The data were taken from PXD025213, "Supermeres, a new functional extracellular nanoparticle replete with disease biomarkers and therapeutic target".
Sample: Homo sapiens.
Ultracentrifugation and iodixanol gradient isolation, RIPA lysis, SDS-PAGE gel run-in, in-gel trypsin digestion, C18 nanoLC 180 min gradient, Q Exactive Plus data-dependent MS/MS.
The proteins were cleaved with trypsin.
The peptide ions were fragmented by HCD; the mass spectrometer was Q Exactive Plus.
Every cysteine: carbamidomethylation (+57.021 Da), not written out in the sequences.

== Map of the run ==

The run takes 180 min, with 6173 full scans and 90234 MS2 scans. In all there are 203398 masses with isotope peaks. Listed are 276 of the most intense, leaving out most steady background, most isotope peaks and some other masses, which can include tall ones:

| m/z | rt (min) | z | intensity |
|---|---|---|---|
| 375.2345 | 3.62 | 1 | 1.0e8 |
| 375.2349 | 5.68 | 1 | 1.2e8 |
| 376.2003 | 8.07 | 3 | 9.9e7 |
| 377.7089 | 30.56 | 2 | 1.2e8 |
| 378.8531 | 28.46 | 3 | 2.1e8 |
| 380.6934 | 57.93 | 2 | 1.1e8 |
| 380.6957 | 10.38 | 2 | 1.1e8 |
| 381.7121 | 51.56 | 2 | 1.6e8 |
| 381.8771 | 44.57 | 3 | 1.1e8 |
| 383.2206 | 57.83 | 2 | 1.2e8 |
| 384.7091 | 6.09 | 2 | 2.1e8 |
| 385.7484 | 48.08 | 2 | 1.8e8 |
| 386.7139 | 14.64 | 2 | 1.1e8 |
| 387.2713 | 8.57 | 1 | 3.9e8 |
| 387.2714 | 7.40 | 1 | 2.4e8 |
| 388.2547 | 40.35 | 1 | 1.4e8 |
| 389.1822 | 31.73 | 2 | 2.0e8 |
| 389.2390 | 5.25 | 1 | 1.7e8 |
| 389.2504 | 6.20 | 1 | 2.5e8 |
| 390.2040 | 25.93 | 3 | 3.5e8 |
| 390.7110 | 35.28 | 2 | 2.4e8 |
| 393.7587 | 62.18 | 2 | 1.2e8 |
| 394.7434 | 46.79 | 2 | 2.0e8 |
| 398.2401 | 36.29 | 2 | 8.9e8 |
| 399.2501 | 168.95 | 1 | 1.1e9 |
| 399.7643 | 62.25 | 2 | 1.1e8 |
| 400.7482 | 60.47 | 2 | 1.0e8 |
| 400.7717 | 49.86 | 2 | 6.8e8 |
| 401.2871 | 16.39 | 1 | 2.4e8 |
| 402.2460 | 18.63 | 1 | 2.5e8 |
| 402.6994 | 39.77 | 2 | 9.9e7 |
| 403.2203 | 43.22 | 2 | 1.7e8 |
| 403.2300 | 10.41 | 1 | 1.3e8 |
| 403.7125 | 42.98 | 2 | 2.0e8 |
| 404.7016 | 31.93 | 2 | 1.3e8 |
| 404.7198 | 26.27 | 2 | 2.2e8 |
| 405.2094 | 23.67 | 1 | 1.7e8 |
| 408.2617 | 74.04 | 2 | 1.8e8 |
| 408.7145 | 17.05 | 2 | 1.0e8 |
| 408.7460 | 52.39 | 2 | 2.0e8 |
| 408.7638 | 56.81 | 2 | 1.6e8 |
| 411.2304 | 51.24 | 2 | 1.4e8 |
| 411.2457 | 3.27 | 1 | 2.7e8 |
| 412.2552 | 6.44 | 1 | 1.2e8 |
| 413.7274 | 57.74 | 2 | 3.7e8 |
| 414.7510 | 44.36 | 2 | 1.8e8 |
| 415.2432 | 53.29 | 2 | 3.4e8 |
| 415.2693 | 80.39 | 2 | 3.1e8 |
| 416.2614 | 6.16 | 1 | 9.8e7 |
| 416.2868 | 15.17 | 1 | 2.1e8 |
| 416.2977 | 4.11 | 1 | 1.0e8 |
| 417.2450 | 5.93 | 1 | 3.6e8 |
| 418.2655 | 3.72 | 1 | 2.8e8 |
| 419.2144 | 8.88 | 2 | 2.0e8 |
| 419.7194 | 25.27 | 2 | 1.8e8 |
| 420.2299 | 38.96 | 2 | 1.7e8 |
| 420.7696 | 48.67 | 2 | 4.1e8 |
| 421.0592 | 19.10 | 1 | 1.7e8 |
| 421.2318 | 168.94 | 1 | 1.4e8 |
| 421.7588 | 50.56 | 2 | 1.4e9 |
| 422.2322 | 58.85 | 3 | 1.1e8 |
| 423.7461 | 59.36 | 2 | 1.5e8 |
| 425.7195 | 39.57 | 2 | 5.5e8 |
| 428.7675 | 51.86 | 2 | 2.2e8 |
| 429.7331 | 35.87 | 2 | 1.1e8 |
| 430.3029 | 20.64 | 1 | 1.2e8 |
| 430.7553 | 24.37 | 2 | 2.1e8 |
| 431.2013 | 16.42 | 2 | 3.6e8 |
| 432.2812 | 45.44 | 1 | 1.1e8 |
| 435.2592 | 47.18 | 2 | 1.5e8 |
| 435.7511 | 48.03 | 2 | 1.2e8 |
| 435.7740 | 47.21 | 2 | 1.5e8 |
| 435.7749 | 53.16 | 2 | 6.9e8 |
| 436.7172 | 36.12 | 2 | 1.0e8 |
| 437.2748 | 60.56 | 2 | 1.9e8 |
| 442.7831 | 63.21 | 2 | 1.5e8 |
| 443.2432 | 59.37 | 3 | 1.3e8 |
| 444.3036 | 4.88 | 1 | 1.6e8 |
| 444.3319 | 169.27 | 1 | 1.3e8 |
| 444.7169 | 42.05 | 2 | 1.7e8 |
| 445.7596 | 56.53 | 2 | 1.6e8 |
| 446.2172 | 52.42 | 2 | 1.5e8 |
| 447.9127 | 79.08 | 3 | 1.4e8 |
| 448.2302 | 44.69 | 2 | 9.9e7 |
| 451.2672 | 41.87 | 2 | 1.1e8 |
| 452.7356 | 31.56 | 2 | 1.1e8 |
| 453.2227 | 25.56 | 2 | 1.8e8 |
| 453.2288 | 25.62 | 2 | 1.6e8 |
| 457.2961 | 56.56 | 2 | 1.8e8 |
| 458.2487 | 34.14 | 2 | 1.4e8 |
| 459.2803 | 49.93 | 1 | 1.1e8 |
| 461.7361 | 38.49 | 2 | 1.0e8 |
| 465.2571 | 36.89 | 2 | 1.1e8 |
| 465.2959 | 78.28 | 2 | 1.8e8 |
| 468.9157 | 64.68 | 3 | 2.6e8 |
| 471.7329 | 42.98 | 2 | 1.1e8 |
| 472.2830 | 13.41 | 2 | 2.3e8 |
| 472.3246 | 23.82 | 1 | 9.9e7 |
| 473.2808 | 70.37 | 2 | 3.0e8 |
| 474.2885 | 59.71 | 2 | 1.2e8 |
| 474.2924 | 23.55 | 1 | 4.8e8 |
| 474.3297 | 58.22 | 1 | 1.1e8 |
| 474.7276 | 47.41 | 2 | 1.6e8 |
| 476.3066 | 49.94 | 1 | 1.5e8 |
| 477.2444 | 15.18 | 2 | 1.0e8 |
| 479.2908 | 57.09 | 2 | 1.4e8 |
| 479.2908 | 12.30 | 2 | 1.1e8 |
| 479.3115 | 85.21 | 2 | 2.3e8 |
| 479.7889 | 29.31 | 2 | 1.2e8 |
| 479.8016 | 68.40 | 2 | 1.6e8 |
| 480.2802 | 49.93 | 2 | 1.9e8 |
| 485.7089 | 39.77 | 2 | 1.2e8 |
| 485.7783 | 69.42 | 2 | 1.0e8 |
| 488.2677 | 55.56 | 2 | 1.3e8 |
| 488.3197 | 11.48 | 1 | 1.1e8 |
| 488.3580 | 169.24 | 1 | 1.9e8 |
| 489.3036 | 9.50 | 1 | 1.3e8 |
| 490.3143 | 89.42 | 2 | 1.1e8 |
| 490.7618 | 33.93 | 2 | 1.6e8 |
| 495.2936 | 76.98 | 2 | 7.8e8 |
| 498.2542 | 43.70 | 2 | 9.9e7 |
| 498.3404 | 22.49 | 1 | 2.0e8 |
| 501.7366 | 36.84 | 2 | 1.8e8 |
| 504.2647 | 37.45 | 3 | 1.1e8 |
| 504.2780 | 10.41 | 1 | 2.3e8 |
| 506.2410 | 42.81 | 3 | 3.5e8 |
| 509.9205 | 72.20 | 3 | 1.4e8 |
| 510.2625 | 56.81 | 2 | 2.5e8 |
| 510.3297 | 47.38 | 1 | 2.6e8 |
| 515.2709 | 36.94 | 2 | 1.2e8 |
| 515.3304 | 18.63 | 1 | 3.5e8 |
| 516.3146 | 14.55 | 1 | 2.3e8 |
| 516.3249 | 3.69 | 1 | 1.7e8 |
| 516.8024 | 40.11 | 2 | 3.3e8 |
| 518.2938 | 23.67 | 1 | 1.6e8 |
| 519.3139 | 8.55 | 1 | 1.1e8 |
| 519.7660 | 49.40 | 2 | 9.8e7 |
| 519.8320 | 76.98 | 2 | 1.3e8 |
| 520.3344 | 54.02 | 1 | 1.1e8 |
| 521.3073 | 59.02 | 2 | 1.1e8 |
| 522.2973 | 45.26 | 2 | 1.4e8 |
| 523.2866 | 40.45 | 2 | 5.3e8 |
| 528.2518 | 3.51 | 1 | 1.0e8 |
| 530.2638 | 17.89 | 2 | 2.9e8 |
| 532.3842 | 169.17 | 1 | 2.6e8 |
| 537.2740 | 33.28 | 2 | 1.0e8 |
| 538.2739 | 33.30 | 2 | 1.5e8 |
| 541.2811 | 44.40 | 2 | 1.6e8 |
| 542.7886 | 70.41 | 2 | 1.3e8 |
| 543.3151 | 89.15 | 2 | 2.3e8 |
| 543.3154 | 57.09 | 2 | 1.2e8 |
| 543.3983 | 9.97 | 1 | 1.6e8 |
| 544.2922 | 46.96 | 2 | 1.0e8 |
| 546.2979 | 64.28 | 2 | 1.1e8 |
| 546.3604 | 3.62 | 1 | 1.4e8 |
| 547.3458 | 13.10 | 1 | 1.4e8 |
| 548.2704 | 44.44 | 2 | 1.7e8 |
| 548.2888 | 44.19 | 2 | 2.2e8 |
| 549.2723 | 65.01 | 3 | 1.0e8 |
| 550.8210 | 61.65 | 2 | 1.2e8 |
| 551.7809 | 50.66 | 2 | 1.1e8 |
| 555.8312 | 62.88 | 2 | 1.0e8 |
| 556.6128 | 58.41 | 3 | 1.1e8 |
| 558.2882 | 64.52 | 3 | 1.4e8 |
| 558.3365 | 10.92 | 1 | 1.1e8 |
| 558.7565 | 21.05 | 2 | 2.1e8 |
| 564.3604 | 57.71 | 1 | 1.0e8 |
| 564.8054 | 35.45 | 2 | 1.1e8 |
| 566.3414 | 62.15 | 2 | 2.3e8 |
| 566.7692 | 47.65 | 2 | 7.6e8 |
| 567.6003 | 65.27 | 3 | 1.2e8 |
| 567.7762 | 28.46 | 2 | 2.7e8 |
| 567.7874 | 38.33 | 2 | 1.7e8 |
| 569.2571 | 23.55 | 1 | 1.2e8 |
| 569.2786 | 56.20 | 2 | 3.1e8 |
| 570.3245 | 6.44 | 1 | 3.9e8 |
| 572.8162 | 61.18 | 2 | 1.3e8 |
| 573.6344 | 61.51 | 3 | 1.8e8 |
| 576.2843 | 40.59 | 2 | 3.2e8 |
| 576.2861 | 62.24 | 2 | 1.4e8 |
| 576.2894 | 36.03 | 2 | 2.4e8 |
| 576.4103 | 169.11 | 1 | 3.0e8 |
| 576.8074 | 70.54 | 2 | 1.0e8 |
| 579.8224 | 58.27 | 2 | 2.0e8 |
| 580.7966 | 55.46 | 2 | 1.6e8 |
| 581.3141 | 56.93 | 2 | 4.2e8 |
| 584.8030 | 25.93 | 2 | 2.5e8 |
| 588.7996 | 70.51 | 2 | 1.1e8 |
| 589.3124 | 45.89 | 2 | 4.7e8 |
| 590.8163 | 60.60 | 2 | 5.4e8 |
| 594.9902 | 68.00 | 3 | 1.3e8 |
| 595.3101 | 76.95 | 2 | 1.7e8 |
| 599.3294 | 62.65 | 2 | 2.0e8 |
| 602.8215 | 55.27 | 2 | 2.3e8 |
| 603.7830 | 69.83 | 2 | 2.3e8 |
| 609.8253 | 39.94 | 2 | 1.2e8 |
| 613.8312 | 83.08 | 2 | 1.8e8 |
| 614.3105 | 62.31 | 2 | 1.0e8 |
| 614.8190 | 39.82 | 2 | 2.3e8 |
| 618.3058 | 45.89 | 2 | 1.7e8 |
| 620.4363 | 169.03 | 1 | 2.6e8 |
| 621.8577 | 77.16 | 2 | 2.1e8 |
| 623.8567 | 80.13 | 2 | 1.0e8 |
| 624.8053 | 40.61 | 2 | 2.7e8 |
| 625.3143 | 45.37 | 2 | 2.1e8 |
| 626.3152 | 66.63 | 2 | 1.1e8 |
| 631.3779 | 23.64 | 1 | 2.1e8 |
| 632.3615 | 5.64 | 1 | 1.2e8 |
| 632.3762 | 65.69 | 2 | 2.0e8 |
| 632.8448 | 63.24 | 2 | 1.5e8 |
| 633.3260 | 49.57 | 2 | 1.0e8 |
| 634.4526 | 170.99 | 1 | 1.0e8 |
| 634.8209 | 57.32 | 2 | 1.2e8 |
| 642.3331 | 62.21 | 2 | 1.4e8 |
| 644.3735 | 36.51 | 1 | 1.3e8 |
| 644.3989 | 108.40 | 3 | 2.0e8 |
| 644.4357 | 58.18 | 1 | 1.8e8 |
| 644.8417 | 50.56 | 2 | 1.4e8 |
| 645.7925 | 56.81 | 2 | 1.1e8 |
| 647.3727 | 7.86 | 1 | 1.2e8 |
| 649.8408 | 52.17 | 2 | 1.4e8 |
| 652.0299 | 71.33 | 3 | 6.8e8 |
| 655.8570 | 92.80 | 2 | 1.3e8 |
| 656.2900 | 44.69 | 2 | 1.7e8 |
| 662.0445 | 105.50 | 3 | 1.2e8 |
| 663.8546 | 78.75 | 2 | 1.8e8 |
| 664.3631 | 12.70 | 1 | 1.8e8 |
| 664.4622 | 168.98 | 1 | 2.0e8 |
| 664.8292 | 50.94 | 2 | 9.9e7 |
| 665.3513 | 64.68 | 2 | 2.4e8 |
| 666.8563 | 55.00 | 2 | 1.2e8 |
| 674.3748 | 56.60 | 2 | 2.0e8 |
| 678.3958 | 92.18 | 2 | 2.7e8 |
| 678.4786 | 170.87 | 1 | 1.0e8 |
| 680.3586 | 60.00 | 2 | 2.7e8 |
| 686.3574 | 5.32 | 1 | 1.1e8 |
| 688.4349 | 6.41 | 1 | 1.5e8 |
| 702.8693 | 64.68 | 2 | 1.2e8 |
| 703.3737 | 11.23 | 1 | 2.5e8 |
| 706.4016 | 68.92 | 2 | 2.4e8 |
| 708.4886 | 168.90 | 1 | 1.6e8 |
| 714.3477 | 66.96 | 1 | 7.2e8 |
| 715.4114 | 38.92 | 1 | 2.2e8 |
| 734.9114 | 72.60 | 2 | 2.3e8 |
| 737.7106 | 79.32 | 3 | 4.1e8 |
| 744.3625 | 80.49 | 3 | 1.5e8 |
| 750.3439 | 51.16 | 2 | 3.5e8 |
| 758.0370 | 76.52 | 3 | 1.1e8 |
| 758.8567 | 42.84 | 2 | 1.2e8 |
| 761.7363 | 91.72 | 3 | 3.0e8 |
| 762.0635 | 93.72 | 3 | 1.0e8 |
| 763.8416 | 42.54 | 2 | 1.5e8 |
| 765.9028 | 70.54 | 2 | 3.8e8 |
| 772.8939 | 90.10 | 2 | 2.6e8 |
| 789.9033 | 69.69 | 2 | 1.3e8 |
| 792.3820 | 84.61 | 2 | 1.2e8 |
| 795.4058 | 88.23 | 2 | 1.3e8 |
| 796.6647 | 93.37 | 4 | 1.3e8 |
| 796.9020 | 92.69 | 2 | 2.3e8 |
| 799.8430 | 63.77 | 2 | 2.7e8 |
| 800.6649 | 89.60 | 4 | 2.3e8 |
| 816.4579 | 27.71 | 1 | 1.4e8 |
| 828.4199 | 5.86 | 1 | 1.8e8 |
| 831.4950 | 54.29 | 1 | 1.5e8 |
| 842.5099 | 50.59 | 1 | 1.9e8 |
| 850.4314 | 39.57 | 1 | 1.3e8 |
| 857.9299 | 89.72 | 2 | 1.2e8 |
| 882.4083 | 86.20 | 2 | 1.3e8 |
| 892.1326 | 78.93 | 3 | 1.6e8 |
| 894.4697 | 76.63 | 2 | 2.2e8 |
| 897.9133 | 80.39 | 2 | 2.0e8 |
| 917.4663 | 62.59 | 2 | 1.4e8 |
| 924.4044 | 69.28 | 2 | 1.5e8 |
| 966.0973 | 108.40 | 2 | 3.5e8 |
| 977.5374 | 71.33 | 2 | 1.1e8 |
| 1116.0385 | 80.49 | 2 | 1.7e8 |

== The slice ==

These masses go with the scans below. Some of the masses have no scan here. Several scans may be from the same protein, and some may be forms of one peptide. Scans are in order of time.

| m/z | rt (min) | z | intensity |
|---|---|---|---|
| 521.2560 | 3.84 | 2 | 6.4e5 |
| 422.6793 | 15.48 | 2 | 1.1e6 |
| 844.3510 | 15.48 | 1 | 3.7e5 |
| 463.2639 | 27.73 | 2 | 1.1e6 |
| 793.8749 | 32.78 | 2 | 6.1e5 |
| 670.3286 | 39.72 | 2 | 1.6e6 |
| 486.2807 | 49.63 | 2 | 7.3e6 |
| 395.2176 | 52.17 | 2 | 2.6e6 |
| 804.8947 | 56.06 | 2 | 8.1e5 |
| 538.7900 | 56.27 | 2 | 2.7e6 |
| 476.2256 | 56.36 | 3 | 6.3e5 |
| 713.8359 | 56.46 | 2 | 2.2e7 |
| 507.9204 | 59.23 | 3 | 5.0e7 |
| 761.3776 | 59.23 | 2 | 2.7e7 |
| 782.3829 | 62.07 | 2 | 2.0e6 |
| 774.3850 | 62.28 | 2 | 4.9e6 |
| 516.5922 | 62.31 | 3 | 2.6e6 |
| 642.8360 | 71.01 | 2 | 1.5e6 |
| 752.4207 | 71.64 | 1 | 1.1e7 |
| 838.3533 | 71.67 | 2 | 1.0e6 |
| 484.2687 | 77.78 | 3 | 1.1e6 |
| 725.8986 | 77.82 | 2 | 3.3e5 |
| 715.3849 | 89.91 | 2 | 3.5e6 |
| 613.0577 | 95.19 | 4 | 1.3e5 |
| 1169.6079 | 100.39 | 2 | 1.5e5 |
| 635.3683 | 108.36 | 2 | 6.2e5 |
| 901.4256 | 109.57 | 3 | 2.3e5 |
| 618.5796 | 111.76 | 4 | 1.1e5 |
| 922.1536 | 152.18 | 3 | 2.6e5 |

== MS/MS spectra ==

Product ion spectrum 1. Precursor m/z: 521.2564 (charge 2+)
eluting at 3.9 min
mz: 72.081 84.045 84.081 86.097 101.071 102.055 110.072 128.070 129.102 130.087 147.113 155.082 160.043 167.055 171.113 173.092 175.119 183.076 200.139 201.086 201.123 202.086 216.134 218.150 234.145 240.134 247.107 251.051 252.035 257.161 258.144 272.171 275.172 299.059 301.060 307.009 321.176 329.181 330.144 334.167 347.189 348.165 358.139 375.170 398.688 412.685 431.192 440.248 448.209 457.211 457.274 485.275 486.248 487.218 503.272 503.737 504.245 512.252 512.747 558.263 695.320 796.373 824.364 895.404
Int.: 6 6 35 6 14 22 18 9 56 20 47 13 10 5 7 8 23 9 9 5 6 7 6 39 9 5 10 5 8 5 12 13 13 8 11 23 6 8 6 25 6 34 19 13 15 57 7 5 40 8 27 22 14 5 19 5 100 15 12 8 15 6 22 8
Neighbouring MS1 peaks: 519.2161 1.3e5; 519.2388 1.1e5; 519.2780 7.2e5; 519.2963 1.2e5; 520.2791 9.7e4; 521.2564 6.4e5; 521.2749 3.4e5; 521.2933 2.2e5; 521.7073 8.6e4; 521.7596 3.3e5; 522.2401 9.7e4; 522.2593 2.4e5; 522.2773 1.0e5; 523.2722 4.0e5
Candidates, best first:
#1 GRDQTHEAK 0.99
From: THO complex subunit 5 (THOC5, Q13769)
Peak assignments:
E-H2O immonium	84.045
K-NH3 immonium	84.081
Q immonium	101.071
E immonium	102.055
H immonium	110.072
y1-H2O	129.102
y1-NH3	130.087
y1	147.113
y2-H2O	200.139
y2-NH3	201.123
y2	218.150
y3-H2O	329.181
y3	347.189
b6^2+	348.165
b7^2+	412.685
b8^2+	448.209
b4	457.211
p-H2O^2+	512.252
p-NH3^2+	512.747
b5	558.263
b6	695.320
a7	796.373
b7	824.364
b8	895.404

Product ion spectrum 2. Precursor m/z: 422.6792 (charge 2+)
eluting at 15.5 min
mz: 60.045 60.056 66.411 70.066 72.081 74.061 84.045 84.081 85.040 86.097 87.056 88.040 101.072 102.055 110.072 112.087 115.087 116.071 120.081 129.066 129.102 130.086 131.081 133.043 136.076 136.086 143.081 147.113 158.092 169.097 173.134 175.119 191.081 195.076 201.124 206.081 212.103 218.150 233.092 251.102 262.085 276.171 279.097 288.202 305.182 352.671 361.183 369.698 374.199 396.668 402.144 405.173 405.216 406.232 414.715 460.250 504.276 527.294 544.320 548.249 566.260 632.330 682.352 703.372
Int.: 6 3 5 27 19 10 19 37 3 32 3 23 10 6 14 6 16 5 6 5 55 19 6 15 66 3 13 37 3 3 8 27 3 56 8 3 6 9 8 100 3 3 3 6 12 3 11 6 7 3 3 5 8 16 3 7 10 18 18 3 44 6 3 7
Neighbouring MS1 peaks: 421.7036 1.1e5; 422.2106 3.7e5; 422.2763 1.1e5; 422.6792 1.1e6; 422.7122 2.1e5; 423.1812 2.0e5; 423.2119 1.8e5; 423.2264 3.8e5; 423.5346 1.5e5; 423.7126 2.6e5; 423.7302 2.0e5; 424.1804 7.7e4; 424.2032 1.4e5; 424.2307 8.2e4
Candidates, best first:
#1 DYCTSAK 0.98
From: COP9 signalosome complex subunit 1 (GPS1, Q13098)
Peak assignments:
S immonium	60.045
T immonium	74.061
K-NH3 immonium	84.081
a1	88.040
y1-H2O	129.102
y1-NH3	130.086
C(cam) immonium	133.043
Y immonium	136.076
y1	147.113
y2-NH3	201.124
y2	218.150
a2	251.102
b2	279.097
y3	305.182
y4	406.232
y5-H2O	548.249
y5	566.260

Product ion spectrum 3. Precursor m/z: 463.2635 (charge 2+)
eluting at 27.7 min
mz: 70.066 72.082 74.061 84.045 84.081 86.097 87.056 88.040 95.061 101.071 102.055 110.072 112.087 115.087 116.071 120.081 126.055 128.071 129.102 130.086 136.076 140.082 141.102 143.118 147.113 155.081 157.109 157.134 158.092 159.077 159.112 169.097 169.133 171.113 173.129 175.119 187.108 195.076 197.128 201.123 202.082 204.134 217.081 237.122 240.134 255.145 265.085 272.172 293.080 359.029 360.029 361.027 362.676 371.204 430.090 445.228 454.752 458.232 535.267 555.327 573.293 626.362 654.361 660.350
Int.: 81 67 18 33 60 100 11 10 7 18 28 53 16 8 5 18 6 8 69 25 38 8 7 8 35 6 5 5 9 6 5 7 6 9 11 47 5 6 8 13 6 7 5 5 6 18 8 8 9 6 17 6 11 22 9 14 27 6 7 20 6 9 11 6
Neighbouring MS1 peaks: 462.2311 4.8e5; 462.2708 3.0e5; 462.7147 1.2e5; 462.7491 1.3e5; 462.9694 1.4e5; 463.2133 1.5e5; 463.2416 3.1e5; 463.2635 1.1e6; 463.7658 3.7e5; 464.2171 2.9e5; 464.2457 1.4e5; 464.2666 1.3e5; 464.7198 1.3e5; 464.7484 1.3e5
Candidates, best first:
#1 RVDSPVPR 0.98
From: Stromelysin-3 (MMP11, P24347)
Peak assignments:
P immonium	70.066
V immonium	72.082
D immonium	88.040
R-NH3 immonium	112.087
y1-H2O	157.109
y1-NH3	158.092
y1	175.119
y2-NH3	255.145
y2	272.172
b3	371.204
p-NH3^2+	454.752
b4	458.232
y5	555.327
a6	626.362
b6	654.361

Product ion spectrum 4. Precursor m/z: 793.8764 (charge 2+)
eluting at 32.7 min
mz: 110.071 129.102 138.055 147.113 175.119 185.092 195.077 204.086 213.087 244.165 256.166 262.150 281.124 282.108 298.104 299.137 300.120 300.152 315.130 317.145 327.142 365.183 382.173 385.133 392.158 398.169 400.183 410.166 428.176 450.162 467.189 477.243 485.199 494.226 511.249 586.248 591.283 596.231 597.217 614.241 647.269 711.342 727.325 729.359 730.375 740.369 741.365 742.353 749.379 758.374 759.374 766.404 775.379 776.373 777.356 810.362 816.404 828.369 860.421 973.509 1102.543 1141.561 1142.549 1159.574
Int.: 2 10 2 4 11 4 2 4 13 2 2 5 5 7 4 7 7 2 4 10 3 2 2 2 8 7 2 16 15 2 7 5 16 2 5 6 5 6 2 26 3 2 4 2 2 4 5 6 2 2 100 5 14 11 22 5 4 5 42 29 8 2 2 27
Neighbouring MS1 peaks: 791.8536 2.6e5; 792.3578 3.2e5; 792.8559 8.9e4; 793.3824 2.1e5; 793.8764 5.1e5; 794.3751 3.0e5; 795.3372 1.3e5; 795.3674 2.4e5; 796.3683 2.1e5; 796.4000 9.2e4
Candidates, best first:
#1 [Delta:H(2)C(2)]-EGSQGELTPANSQSR 0.85
From: COP9 signalosome complex subunit 1 (GPS1, Q13098)
Peak assignments:
y1	175.119
a2	185.092
b2-H2O	195.077
b2	213.087
y2	262.150
b3-H2O	282.108
b3	300.120
internal-QGE	315.130
a4	400.183
b4-H2O	410.166
b4	428.176
b5-H2O	467.189
y4	477.243
b5	485.199
a6	586.248
y5	591.283
b6-H2O	596.231
b6-NH3	597.217
b6	614.241
b7	727.325
y7-H2O	741.365
y7-NH3	742.353
y7	759.374
b8-H2O	810.362
b8	828.369
y8	860.421
y9	973.509
y10	1102.543
y11-H2O	1141.561
y11-NH3	1142.549
y11	1159.574

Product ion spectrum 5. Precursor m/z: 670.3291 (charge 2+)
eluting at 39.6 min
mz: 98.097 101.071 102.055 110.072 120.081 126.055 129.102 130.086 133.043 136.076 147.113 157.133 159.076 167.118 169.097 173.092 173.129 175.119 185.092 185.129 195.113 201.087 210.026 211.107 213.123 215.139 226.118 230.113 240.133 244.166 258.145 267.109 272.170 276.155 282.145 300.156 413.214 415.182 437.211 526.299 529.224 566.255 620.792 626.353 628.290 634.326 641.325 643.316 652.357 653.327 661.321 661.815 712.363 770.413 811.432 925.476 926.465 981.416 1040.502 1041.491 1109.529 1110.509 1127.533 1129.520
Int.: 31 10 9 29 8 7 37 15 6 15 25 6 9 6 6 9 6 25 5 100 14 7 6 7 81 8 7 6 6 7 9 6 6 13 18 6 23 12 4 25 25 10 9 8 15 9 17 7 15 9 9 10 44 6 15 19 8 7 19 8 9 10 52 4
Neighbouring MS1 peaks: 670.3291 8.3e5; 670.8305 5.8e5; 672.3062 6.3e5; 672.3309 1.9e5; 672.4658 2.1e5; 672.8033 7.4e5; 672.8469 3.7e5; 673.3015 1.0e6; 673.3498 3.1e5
Candidates, best first:
#1 [Delta:H(2)C(2)]-VSSDNVADLHEK 0.65
From: Proteasome subunit beta type-5 (PSMB5, P28074), if the peptide is right
Peak assignments:
a1	98.097
E immonium	102.055
H immonium	110.072
y1-H2O	129.102
y1-NH3	130.086
y1	147.113
a2	185.129
b2-H2O	195.113
b2	213.123
y2-H2O	258.145
internal-HE	267.109
y2	276.155
b3-H2O	282.145
b3	300.156
y3	413.214
b4	415.182
internal-ADLH	437.211
y4	526.299
b5	529.224
b6	628.290
y5	641.325
p-H2O^2+	661.321
p-NH3^2+	661.815
y6	712.363
y7	811.432
y8	925.476
y9	1040.502
y10-H2O	1109.529
y10-NH3	1110.509
y10	1127.533

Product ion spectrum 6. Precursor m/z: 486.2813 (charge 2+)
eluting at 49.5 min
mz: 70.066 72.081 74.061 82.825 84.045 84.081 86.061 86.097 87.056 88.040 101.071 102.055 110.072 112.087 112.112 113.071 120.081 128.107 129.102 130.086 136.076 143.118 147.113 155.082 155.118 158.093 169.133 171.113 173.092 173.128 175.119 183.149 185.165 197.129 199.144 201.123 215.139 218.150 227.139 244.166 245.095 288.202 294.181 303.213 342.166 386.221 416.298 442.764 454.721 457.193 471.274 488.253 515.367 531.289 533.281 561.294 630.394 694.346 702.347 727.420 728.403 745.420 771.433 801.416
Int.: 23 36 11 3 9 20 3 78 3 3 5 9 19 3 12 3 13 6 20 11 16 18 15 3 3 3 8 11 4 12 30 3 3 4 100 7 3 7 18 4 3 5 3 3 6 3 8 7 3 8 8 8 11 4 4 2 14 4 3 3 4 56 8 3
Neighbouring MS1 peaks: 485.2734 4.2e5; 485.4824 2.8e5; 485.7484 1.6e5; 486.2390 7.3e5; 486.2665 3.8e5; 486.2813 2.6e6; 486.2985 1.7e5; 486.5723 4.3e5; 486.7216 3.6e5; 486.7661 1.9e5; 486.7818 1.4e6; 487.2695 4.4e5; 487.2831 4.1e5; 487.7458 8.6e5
Candidates, best first: not identified

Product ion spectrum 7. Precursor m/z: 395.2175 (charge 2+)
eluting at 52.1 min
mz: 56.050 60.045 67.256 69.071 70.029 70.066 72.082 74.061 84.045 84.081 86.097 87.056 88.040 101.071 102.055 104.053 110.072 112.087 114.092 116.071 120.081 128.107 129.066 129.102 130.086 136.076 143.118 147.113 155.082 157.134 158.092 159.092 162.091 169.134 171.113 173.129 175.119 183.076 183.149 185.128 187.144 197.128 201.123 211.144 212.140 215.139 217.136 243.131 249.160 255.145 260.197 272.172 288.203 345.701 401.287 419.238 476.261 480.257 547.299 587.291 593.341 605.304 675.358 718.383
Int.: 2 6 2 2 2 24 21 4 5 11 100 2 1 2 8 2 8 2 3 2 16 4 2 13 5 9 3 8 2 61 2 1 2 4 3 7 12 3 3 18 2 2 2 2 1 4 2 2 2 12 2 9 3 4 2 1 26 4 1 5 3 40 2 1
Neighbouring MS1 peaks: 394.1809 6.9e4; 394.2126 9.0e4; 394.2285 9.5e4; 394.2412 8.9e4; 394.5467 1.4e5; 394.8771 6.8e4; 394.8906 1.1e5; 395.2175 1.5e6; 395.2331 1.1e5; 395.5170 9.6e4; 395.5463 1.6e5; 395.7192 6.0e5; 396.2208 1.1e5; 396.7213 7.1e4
Candidates, best first:
#1 ALEGFPR 0.99
From: Stromelysin-3 (MMP11, P24347)
Peak assignments:
P immonium	70.066
E-H2O immonium	84.045
L/I immonium	86.097
E immonium	102.055
R-NH3 immonium	112.087
F immonium	120.081
a2	157.134
y1-NH3	158.092
y1	175.119
b2	185.128
internal-LE-CO	215.139
internal-LE	243.131
y2-NH3	255.145
y2	272.172
y3	419.238
y4	476.261
y5-H2O	587.291
y5	605.304
y6	718.383

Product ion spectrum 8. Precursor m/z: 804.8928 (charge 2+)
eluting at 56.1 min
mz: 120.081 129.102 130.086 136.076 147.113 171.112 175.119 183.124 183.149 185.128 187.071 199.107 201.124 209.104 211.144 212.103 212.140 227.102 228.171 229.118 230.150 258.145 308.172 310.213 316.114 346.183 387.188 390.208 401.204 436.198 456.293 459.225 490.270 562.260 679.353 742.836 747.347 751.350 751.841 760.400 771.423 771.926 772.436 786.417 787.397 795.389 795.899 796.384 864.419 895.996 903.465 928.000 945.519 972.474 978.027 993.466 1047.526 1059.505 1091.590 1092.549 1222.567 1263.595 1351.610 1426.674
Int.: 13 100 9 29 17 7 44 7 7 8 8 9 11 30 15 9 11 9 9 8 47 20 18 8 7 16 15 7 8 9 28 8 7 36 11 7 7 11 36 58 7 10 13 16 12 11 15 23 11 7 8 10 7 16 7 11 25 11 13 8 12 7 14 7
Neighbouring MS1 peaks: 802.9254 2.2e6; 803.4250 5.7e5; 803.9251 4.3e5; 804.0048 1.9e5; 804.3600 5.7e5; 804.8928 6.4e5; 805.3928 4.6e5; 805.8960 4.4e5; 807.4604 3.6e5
Candidates, best first:
#1 [Delta:H(2)C(2)]-RGPGLYYVDSEGNR 0.30
From: Proteasome subunit beta type-5 (PSMB5, P28074), if the peptide is right
Peak assignments:
Y immonium	136.076
y1	175.119
b1	183.124
internal-GPG	212.103
y3	346.183
b5-NH3	490.270
y5	562.260
p-H2O^2+	795.899
p-NH3^2+	796.384
b9	1047.526
b11	1263.595
y12-H2O	1351.610
y13	1426.674

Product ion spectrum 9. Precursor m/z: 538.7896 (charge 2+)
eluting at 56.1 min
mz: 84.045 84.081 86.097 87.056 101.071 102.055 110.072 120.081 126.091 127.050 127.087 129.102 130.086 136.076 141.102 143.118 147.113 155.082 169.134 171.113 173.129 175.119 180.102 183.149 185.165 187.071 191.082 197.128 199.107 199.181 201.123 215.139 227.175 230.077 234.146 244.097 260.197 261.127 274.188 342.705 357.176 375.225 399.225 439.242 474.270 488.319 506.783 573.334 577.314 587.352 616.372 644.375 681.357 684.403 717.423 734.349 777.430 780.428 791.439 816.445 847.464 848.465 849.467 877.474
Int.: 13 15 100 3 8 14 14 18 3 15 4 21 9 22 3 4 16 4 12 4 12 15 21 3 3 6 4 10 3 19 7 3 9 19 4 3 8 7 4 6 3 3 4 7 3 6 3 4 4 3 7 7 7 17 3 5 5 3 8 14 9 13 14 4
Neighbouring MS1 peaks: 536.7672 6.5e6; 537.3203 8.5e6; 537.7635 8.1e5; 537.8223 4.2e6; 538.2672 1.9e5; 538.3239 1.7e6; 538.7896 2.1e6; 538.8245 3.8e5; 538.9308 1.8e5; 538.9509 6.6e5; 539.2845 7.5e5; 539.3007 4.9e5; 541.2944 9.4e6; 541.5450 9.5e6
Candidates, best first:
#1 LM[Oxidation]AEIQDLK 0.99
From: THO complex subunit 5 (THOC5, Q13769)
Peak assignments:
E-H2O immonium	84.045
K-NH3 immonium	84.081
L/I immonium	86.097
Q immonium	101.071
E immonium	102.055
y1-H2O	129.102
y1-NH3	130.086
y1	147.113
b2-CH4SO	197.128
y2	260.197
b2	261.127
internal-IQD	357.176
y3	375.225
p-CH4SO^2+	506.783
y5	616.372
y7	816.445

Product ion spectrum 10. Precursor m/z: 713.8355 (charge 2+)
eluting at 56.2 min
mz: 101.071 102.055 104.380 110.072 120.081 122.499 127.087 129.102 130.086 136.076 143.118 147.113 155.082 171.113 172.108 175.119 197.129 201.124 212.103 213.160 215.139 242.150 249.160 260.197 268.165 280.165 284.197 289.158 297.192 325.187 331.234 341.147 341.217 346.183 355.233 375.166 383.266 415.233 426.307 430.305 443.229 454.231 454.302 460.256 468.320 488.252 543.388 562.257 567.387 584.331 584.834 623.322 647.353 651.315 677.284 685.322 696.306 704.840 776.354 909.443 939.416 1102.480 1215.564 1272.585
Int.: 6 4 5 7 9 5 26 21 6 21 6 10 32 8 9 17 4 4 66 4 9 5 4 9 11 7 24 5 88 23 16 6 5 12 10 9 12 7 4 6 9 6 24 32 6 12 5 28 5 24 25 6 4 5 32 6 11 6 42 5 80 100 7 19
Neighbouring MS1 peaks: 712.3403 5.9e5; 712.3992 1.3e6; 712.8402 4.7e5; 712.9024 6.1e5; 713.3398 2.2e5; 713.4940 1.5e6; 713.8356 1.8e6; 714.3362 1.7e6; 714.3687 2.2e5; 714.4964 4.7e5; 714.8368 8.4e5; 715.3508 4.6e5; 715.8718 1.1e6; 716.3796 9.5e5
Candidates, best first:
#1 GPGLYYVDSEGNR 0.99
From: Proteasome subunit beta type-5 (PSMB5, P28074)
Peak assignments:
E immonium	102.055
a2	127.087
Y immonium	136.076
internal-GL-CO	143.118
b2	155.082
internal-GL	171.113
y1	175.119
b3	212.103
internal-PGL	268.165
y2	289.158
a4	297.192
b4	325.187
y3	346.183
a5	460.256
b5	488.252
y5	562.257
a6	623.322
b6	651.315
y6	677.284
y12^2+	685.322
y7	776.354
y8	939.416
y9	1102.480
y10	1215.564
y11	1272.585

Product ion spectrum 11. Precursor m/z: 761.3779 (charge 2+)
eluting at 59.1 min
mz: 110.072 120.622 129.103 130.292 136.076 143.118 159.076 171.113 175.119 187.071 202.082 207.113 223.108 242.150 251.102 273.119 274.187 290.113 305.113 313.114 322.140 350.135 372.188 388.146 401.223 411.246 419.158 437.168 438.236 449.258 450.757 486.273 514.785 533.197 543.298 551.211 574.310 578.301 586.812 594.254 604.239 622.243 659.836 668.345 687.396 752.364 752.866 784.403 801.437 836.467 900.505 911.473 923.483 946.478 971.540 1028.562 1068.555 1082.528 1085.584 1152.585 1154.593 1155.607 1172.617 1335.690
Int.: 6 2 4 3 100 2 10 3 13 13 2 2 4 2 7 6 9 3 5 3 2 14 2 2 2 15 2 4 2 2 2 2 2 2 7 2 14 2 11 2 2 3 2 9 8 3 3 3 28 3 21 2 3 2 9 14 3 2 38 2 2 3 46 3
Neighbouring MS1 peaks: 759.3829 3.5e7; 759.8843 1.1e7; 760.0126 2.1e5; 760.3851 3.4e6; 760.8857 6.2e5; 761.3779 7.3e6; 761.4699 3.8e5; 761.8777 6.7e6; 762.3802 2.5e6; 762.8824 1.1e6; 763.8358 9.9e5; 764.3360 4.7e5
Candidates, best first:
#1 DAYSGGAVNLYHVR 0.99
From: Proteasome subunit beta type-5 (PSMB5, P28074)
Peak assignments:
H immonium	110.072
Y immonium	136.076
internal-AV-CO	143.118
a2	159.076
internal-AV	171.113
y1	175.119
b2	187.071
internal-SGG	202.082
internal-YS-CO	223.108
internal-YS	251.102
internal-SGGA	273.119
y2	274.187
a3	322.140
b3	350.135
y3	411.246
b4-H2O	419.158
b4	437.168
y7^2+	450.757
y8^2+	486.273
y9^2+	514.785
b6-H2O	533.197
y10^2+	543.298
b6	551.211
y4	574.310
y11-NH3^2+	578.301
y11^2+	586.812
a7	594.254
b7-H2O	604.239
b7	622.243
y12-NH3^2+	659.836
y12^2+	668.345
y5	687.396
p-H2O^2+	752.364
p-NH3^2+	752.866
y6-NH3	784.403
y6	801.437
y7	900.505
y8	971.540
y9	1028.562
y10-NH3	1068.555
y10	1085.584
y11	1172.617
y12	1335.690

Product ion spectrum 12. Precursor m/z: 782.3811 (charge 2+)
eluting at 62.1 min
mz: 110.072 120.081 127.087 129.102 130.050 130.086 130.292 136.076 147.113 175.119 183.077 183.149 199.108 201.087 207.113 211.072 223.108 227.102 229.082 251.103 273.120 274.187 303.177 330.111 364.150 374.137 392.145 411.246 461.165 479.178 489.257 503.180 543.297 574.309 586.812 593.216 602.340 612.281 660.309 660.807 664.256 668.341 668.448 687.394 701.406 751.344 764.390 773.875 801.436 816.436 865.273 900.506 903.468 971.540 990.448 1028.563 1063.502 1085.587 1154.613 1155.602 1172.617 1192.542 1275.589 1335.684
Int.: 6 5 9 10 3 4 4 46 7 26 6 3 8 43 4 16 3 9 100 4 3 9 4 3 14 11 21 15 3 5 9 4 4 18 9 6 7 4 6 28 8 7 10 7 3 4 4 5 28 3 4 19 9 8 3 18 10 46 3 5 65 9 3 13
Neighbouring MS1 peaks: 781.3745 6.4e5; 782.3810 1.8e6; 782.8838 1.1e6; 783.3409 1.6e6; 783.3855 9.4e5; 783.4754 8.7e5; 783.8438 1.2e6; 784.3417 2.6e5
Compared with scan 11, the neutral mass is about 42.01 Da heavier. Shared peaks include scan 11's y8, y9, y10, y10^2+, y11, y11^2+, y12 and y12^2+. Moved by the same mass: that scan's b2 to 229.082, b3 to 392.145, b4 to 479.178, b6 to 593.216, b7 to 664.256.
Candidates, best first:
#1 [Acetyl]-DAYSGGAVNLYHVR 0.80
From: Proteasome subunit beta type-5 (PSMB5, P28074), if the peptide is right
Peak assignments:
H immonium	110.072
a1	130.050
Y immonium	136.076
y1	175.119
a2	201.087
b2-H2O	211.072
internal-YS-CO	223.108
b2	229.082
internal-YS	251.103
internal-SGGA	273.120
y2	274.187
a3	364.150
b3-H2O	374.137
b3	392.145
y3	411.246
b4-H2O	461.165
b4	479.178
y10^2+	543.297
y4	574.309
y11^2+	586.812
b6	593.216
b7	664.256
y12^2+	668.341
y5	687.394
p-NH3^2+	773.875
y6	801.436
y7	900.506
y8	971.540
b10	990.448
y9	1028.563
y10	1085.587
y11-H2O	1154.613
y11	1172.617
y12	1335.684

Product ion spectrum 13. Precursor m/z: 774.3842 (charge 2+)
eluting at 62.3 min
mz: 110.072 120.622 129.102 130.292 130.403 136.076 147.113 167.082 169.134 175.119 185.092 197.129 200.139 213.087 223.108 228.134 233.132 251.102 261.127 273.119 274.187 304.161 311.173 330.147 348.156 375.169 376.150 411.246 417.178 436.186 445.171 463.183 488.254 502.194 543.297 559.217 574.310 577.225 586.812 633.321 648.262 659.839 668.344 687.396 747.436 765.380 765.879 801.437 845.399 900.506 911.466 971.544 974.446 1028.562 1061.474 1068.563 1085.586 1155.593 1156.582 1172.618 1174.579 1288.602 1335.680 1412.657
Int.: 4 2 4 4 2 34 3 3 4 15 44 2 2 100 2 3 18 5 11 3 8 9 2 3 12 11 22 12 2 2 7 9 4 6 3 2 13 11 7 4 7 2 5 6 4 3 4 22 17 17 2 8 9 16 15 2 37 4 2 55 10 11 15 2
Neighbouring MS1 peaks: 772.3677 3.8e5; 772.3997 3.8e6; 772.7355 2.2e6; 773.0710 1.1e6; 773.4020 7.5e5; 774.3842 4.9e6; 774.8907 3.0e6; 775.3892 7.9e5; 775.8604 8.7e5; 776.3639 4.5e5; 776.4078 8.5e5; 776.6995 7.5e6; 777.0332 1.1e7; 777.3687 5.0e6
Against scan 11, the neutral mass is about 26.01 Da heavier. Recurring here: scan 11's y8, y9, y10, y10^2+, y11, y11^2+, y12 and y12^2+. Shifted by that mass: that scan's b2 to 213.087, b3 to 376.150, b4 to 463.183, b6 to 577.225, b7 to 648.262.
Candidates, best first:
#1 [Delta:H(2)C(2)]-DAYSGGAVNLYHVR 0.85
From: Proteasome subunit beta type-5 (PSMB5, P28074)
Peak assignments:
H immonium	110.072
Y immonium	136.076
y1	175.119
a2	185.092
internal-NL-CO	200.139
b2	213.087
internal-YS-CO	223.108
internal-NL	228.134
internal-YS	251.102
internal-SGGA	273.119
y2	274.187
a3	348.156
b3	376.150
y3	411.246
b4-H2O	445.171
b4	463.183
b5-H2O	502.194
y10^2+	543.297
b6-H2O	559.217
y4	574.310
b6	577.225
y11^2+	586.812
b7	648.262
y12^2+	668.344
y5	687.396
p-H2O^2+	765.380
p-H2O^2+ M+1	765.879
y6	801.437
y7	900.506
y8	971.544
y9	1028.562
y10-NH3	1068.563
y10	1085.586
y11-NH3	1155.593
y11	1172.618
y12	1335.680

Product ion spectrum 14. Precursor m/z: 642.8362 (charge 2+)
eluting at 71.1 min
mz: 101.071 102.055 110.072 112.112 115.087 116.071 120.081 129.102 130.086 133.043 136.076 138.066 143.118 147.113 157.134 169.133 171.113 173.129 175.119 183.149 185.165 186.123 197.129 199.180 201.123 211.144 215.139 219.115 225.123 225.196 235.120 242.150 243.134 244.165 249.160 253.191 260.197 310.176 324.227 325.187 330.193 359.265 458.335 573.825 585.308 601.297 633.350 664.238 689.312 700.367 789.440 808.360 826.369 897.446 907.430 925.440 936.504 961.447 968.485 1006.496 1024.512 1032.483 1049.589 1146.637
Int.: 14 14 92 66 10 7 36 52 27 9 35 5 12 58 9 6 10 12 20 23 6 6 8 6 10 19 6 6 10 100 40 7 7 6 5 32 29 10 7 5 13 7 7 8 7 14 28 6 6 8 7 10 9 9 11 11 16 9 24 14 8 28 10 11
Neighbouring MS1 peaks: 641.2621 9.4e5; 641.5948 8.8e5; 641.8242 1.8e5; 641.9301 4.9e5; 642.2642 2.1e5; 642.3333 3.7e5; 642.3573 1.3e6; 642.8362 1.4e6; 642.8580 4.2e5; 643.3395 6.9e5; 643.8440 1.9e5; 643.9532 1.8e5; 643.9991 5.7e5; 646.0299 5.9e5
Candidates, best first:
#1 [Delta:H(2)C(2)]-LLANM[Oxidation]VYQYK 0.85
From: Proteasome subunit beta type-5 (PSMB5, P28074)
Peak assignments:
Q immonium	101.071
a1	112.112
y1-H2O	129.102
y1-NH3	130.086
Y immonium	136.076
y1	147.113
a2	225.196
b2	253.191
y2	310.176
b3	324.227
b5	585.308
y4	601.297
y5	700.367
y7-CH4SO	897.446
y7	961.447
y8-CH4SO	968.485
y8	1032.483

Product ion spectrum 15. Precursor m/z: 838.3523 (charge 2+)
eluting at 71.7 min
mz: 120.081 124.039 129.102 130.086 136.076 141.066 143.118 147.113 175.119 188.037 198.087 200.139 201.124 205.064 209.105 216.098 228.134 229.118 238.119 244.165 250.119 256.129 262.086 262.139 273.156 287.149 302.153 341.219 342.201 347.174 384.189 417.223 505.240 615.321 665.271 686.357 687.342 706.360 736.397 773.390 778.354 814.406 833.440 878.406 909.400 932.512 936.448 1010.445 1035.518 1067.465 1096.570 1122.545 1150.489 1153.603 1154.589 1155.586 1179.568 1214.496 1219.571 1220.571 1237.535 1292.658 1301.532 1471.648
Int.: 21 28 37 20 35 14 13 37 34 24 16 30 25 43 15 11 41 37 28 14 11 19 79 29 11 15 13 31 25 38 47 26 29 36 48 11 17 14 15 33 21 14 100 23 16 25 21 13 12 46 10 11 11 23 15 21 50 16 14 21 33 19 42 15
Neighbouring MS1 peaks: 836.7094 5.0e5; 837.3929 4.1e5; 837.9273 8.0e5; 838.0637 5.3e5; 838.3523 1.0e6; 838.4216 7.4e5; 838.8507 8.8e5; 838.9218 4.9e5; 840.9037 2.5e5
Candidates, best first:
#1 GM[Oxidation]GLSM[Oxidation]GTMICGWDK 0.99
From: Proteasome subunit beta type-5 (PSMB5, P28074)
Peak assignments:
y1-H2O	129.102
y1-NH3	130.086
b2-CH4SO	141.066
y1	147.113
b3-CH4SO	198.087
b2	205.064
b3	262.086
y2	262.139
y4	505.240
y5	665.271
y6	778.354
y7	909.400
y8	1010.445
y9	1067.465
y10	1214.496
y11-CH4SO	1237.535
y11	1301.532
y13	1471.648

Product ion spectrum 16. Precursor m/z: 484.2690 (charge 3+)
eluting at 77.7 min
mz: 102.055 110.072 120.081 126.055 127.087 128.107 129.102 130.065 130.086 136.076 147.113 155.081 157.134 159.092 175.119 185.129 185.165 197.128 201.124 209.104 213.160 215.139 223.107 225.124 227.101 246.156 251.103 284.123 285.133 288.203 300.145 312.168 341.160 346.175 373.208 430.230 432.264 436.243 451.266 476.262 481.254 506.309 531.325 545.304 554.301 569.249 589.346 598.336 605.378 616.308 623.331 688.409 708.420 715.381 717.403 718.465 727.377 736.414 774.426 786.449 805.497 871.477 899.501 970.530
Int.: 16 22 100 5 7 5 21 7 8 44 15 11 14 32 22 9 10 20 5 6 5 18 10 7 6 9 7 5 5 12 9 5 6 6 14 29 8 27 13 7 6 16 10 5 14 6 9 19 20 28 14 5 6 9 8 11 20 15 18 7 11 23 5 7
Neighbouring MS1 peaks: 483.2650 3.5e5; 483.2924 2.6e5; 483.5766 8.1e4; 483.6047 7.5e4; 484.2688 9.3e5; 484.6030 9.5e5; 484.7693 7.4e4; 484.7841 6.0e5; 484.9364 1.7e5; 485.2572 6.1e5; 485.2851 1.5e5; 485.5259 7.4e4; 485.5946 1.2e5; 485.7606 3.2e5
Candidates, best first:
#1 FPVHAALVWGPEK 0.99
From: Stromelysin-3 (MMP11, P24347)
Peak assignments:
E immonium	102.055
H immonium	110.072
F immonium	120.081
y1-H2O	129.102
y1-NH3	130.086
y1	147.113
W immonium	159.092
internal-GPE	284.123
y5-NH3^2+	300.145
b6^2+	312.168
internal-WGP	341.160
y3	373.208
y4	430.230
internal-PVHAA	476.262
b4	481.254
y10^2+	554.301
internal-PVHAAL	589.346
y5	616.308
b6	623.331
a7	708.420
y6	715.381
b7	736.414
y8	899.501
y9	970.530

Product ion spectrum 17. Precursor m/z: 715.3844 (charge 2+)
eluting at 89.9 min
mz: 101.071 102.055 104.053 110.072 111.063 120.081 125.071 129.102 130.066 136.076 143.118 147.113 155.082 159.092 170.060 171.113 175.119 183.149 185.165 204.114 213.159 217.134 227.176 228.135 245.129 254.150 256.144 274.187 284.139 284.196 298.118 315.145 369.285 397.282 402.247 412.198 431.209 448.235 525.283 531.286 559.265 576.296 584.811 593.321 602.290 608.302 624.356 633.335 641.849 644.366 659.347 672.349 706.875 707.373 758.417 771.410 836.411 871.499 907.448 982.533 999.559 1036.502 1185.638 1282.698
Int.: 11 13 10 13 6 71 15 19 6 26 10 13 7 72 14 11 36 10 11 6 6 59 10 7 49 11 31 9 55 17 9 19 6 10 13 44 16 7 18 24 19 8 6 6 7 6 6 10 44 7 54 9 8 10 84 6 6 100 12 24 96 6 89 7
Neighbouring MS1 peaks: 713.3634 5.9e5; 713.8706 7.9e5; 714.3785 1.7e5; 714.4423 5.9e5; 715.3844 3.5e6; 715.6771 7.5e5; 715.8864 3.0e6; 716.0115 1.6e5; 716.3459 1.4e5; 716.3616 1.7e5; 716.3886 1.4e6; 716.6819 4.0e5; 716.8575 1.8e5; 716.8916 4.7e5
Candidates, best first:
#1 FPWQLVQEQVR 0.99
From: Stromelysin-3 (MMP11, P24347)
Peak assignments:
Q immonium	101.071
E immonium	102.055
F immonium	120.081
W immonium	159.092
y1	175.119
internal-LV-CO	185.165
internal-LV	213.159
a2	217.134
internal-VQ	228.135
b2	245.129
internal-PW-CO	256.144
y2	274.187
internal-PW	284.139
internal-WQ	315.145
y3	402.247
internal-PWQ	412.198
b3	431.209
internal-PWQL	525.283
y4	531.286
b4	559.265
y9-NH3^2+	584.811
y9^2+	593.321
y10-NH3^2+	633.335
y10^2+	641.849
y5	659.347
b5	672.349
p-NH3^2+	706.875
p-NH3^2+ M+1	707.373
y6	758.417
y7	871.499
y8-NH3	982.533
y8	999.559
y9	1185.638
y10	1282.698

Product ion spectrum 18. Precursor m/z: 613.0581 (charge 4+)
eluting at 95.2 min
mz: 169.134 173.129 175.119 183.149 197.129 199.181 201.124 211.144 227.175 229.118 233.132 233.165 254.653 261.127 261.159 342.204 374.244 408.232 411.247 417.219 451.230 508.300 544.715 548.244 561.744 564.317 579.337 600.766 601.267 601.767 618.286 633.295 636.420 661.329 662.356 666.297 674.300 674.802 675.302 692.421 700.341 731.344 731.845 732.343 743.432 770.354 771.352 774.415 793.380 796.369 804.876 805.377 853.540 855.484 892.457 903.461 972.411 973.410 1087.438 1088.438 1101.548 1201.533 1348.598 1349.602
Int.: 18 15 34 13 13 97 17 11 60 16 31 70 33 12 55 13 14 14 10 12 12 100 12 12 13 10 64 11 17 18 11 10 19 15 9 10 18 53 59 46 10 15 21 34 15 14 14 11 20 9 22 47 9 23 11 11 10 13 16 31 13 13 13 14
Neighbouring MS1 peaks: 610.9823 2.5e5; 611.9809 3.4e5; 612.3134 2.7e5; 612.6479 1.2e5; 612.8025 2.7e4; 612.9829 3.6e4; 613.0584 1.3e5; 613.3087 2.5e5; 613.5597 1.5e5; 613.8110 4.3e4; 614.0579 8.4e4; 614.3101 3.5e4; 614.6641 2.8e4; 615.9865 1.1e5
Candidates, best first:
#1 M[Oxidation]LDEM[Oxidation]KDNLLLDMYLAPHVR 0.99
From: COP9 signalosome complex subunit 1 (GPS1, Q13098)
Peak assignments:
y1	175.119
b2-CH4SO	197.129
a2	233.132
y4^2+	254.653
b2	261.127
internal-LLD	342.204
y3	411.247
y4	508.300
b9^2+	561.744
y5	579.337
b10^2+	618.286
y6	692.421
b12^2+	732.343
y7	855.484
y9	1101.548

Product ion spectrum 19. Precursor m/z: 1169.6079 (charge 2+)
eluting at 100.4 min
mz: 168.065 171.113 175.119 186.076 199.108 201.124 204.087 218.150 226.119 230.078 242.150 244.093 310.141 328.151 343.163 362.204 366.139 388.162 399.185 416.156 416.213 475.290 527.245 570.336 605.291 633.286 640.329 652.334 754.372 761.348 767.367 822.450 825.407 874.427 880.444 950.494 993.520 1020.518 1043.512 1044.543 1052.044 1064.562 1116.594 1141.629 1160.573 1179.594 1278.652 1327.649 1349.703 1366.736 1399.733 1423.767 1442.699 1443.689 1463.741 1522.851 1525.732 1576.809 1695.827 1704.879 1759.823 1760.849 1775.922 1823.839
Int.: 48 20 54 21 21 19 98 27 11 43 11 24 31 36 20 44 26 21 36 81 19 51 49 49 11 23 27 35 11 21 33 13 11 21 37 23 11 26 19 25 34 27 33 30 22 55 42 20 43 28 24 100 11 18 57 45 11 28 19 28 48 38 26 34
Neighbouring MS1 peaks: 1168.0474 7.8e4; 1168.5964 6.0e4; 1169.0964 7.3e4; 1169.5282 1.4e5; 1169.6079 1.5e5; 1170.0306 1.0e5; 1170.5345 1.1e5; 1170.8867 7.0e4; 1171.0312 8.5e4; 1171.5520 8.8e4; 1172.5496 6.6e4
Candidates, best first:
#1 NEVTDSGIVGPQPIDFVPNALR 0.90
From: Glycosyltransferase 8 domain-containing protein 1 (GLT8D1, Q68CQ7)
Peak assignments:
y1	175.119
b2	244.093
b3	343.163
y5	570.336
y10	1141.629
y12-NH3	1349.703
y12	1366.736
y13	1423.767
y14	1522.851

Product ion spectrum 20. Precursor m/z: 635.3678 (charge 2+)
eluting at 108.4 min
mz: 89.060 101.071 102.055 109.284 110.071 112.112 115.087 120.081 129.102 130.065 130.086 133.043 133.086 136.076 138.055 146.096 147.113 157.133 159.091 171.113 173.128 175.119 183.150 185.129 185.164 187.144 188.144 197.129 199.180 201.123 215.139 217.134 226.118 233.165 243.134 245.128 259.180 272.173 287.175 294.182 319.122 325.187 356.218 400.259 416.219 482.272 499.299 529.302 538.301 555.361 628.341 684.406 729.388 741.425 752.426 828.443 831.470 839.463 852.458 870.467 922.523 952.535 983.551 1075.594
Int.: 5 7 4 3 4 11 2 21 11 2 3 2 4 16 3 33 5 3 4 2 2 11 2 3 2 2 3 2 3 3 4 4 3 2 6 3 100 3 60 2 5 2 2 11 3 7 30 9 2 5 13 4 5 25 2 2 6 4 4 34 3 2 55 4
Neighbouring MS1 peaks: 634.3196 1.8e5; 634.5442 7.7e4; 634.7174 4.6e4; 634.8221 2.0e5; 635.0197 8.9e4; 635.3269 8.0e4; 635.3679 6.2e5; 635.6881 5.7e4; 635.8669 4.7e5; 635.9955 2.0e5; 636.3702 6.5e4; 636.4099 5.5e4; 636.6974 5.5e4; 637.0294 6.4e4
Candidates, best first:
#1 [Delta:H(2)C(2)]-LFLELEPQVR 0.80
From: COP9 signalosome complex subunit 1 (GPS1, Q13098), if the peptide is right
Peak assignments:
Q immonium	101.071
E immonium	102.055
a1	112.112
F immonium	120.081
y1	175.119
internal-LE-CO	215.139
internal-PQ	226.118
internal-LE	243.134
a2	259.180
b2	287.175
internal-PQV	325.187
internal-LEL	356.218
b3	400.259
y4-NH3	482.272
y4	499.299
b4	529.302
y5	628.341
y6	741.425
y7-H2O	852.458
y7	870.467
y8	983.551

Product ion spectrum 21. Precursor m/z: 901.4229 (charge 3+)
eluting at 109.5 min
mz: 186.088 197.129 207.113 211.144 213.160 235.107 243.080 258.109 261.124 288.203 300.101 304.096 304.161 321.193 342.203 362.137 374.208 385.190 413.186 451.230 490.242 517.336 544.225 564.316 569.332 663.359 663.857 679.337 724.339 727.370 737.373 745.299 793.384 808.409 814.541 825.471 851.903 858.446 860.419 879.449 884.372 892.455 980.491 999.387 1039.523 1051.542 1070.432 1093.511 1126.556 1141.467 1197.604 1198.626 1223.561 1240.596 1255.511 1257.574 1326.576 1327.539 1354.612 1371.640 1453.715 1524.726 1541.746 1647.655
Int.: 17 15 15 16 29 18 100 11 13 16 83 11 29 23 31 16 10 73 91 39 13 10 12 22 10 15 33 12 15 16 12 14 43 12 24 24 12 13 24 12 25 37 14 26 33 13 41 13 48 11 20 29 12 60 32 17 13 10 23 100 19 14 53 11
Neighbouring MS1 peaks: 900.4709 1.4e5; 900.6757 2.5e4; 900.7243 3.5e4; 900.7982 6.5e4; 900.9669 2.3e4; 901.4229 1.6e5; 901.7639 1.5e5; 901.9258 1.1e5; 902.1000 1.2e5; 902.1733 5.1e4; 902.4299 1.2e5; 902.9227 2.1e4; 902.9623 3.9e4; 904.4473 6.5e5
Candidates, best first:
#1 VIEINPYLLGTM[Dioxidation]AGGAADCSFWER 0.90
From: Proteasome subunit beta type-5 (PSMB5, P28074)
Peak assignments:
b2	213.160
y2	304.161
b3	342.203
y3	490.242
b5	569.332
y5	724.339
y13^2+	745.299
y6	884.372
y7	999.387
y8	1070.432
y9	1141.467
y11	1255.511
y12	1326.576
y15	1647.655

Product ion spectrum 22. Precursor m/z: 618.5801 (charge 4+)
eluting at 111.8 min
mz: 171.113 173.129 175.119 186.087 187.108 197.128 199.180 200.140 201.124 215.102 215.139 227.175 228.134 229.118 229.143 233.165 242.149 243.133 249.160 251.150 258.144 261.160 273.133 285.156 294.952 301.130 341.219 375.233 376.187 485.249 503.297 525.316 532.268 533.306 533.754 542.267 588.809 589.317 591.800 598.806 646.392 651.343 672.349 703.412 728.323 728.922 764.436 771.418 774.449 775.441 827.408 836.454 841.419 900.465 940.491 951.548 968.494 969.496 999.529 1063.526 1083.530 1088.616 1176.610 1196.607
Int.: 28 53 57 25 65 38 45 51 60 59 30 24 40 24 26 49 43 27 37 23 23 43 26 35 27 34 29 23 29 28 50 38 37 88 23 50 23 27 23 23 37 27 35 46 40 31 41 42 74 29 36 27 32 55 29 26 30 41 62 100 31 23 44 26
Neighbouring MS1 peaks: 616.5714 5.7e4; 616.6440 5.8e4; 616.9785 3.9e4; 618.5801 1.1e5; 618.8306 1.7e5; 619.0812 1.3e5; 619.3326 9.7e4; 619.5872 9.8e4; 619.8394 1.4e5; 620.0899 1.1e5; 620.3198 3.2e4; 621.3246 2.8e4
Candidates, best first:
#1 VDAYHLQLQNLLYEVM[Oxidation]HLQK 0.99
From: THO complex subunit 5 (THOC5, Q13769)
Peak assignments:
a2	187.108
b2	215.102
a3	258.144
internal-NLL	341.219
internal-AYHL	485.249
y4	525.316
y8^2+	532.268
y9^2+	588.809
b10^2+	591.800
y5	672.349
y6	771.418
b7	827.408
y7	900.465
b8	940.491
y8-CH4SO	999.529
y8	1063.526
y9	1176.610

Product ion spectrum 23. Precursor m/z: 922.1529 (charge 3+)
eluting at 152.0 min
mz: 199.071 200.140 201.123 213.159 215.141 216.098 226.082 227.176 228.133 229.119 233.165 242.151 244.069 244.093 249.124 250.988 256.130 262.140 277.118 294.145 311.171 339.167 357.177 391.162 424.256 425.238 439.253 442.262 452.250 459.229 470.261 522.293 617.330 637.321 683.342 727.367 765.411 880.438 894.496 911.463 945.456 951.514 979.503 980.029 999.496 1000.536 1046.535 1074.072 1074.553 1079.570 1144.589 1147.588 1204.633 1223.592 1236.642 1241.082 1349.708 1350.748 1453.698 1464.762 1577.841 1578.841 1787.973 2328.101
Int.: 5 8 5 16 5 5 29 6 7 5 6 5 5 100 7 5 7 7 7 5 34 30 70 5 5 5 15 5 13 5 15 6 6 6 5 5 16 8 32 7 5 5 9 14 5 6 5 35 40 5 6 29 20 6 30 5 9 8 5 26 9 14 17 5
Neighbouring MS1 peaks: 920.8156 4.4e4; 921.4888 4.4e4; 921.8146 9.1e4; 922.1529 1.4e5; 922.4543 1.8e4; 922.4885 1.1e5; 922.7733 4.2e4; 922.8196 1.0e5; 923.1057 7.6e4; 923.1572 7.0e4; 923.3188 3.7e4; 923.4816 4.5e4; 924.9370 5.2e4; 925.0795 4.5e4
Candidates, best first: no peptide assigned

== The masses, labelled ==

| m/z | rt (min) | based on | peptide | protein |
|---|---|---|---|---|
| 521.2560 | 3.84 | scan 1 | GRDQTHEAK | THOC5 |
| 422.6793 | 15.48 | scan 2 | DYCTSAK | GPS1 |
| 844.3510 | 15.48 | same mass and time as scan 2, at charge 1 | DYCTSAK | GPS1 |
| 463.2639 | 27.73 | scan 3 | RVDSPVPR | MMP11 |
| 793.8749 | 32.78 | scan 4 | [Delta:H(2)C(2)]-EGSQGELTPANSQSR | GPS1 |
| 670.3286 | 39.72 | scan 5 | [Delta:H(2)C(2)]-VSSDNVADLHEK (uncertain) | PSMB5, if the peptide is right |
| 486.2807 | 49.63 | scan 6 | unlabelled | - |
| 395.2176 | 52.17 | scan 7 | ALEGFPR | MMP11 |
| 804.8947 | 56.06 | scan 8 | [Delta:H(2)C(2)]-RGPGLYYVDSEGNR (only a guess) | PSMB5, if the peptide is right |
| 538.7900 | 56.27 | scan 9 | LM[Oxidation]AEIQDLK | THOC5 |
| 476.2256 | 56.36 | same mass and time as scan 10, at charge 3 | GPGLYYVDSEGNR | PSMB5 |
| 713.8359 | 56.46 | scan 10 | GPGLYYVDSEGNR | PSMB5 |
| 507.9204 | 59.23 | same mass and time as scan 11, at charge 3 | DAYSGGAVNLYHVR | PSMB5 |
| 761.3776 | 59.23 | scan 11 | DAYSGGAVNLYHVR | PSMB5 |
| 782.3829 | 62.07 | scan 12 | [Acetyl]-DAYSGGAVNLYHVR (uncertain) | PSMB5, if the peptide is right |
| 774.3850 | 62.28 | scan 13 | [Delta:H(2)C(2)]-DAYSGGAVNLYHVR | PSMB5 |
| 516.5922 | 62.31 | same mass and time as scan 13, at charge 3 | [Delta:H(2)C(2)]-DAYSGGAVNLYHVR | PSMB5 |
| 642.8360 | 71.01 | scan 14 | [Delta:H(2)C(2)]-LLANM[Oxidation]VYQYK | PSMB5 |
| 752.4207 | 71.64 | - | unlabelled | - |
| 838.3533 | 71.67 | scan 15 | GM[Oxidation]GLSM[Oxidation]GTMICGWDK | PSMB5 |
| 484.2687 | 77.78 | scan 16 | FPVHAALVWGPEK | MMP11 |
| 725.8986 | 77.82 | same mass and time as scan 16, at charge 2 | FPVHAALVWGPEK | MMP11 |
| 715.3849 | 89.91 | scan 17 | FPWQLVQEQVR | MMP11 |
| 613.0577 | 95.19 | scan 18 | M[Oxidation]LDEM[Oxidation]KDNLLLDMYLAPHVR | GPS1 |
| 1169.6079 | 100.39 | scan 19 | NEVTDSGIVGPQPIDFVPNALR | GLT8D1 |
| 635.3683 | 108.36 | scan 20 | [Delta:H(2)C(2)]-LFLELEPQVR (uncertain) | GPS1, if the peptide is right |
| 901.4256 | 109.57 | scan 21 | VIEINPYLLGTM[Dioxidation]AGGAADCSFWER | PSMB5 |
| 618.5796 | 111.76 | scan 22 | VDAYHLQLQNLLYEVM[Oxidation]HLQK | THOC5 |
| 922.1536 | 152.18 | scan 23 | unlabelled | - |

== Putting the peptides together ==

- Scans 1, 9 and 22: 3 peptides of THO complex subunit 5 (THOC5, Q13769). These scans cover residues 65-73, 112-120 and 123-142 of its 683 residues.
- Scans 2, 4 and 18: 3 peptides of COP9 signalosome complex subunit 1 (GPS1, Q13098). These scans cover residues 190-196, 344-363 and 472-486 of its 491 residues. Scan 20 may belong here too.
- Scans 3, 7, 16 and 17: 4 peptides of Stromelysin-3 (MMP11, P24347). These scans cover residues 117-127, 385-397, 417-424 and 465-471 of its 488 residues.
- Scans 10, 11, 13, 14, 15 and 21: 5 peptides of Proteasome subunit beta type-5 (PSMB5, P28074). These scans cover residues 93-116, 141-165, 167-179 and 226-239 of its 263 residues. Scans 5, 8 and 12 may belong here too.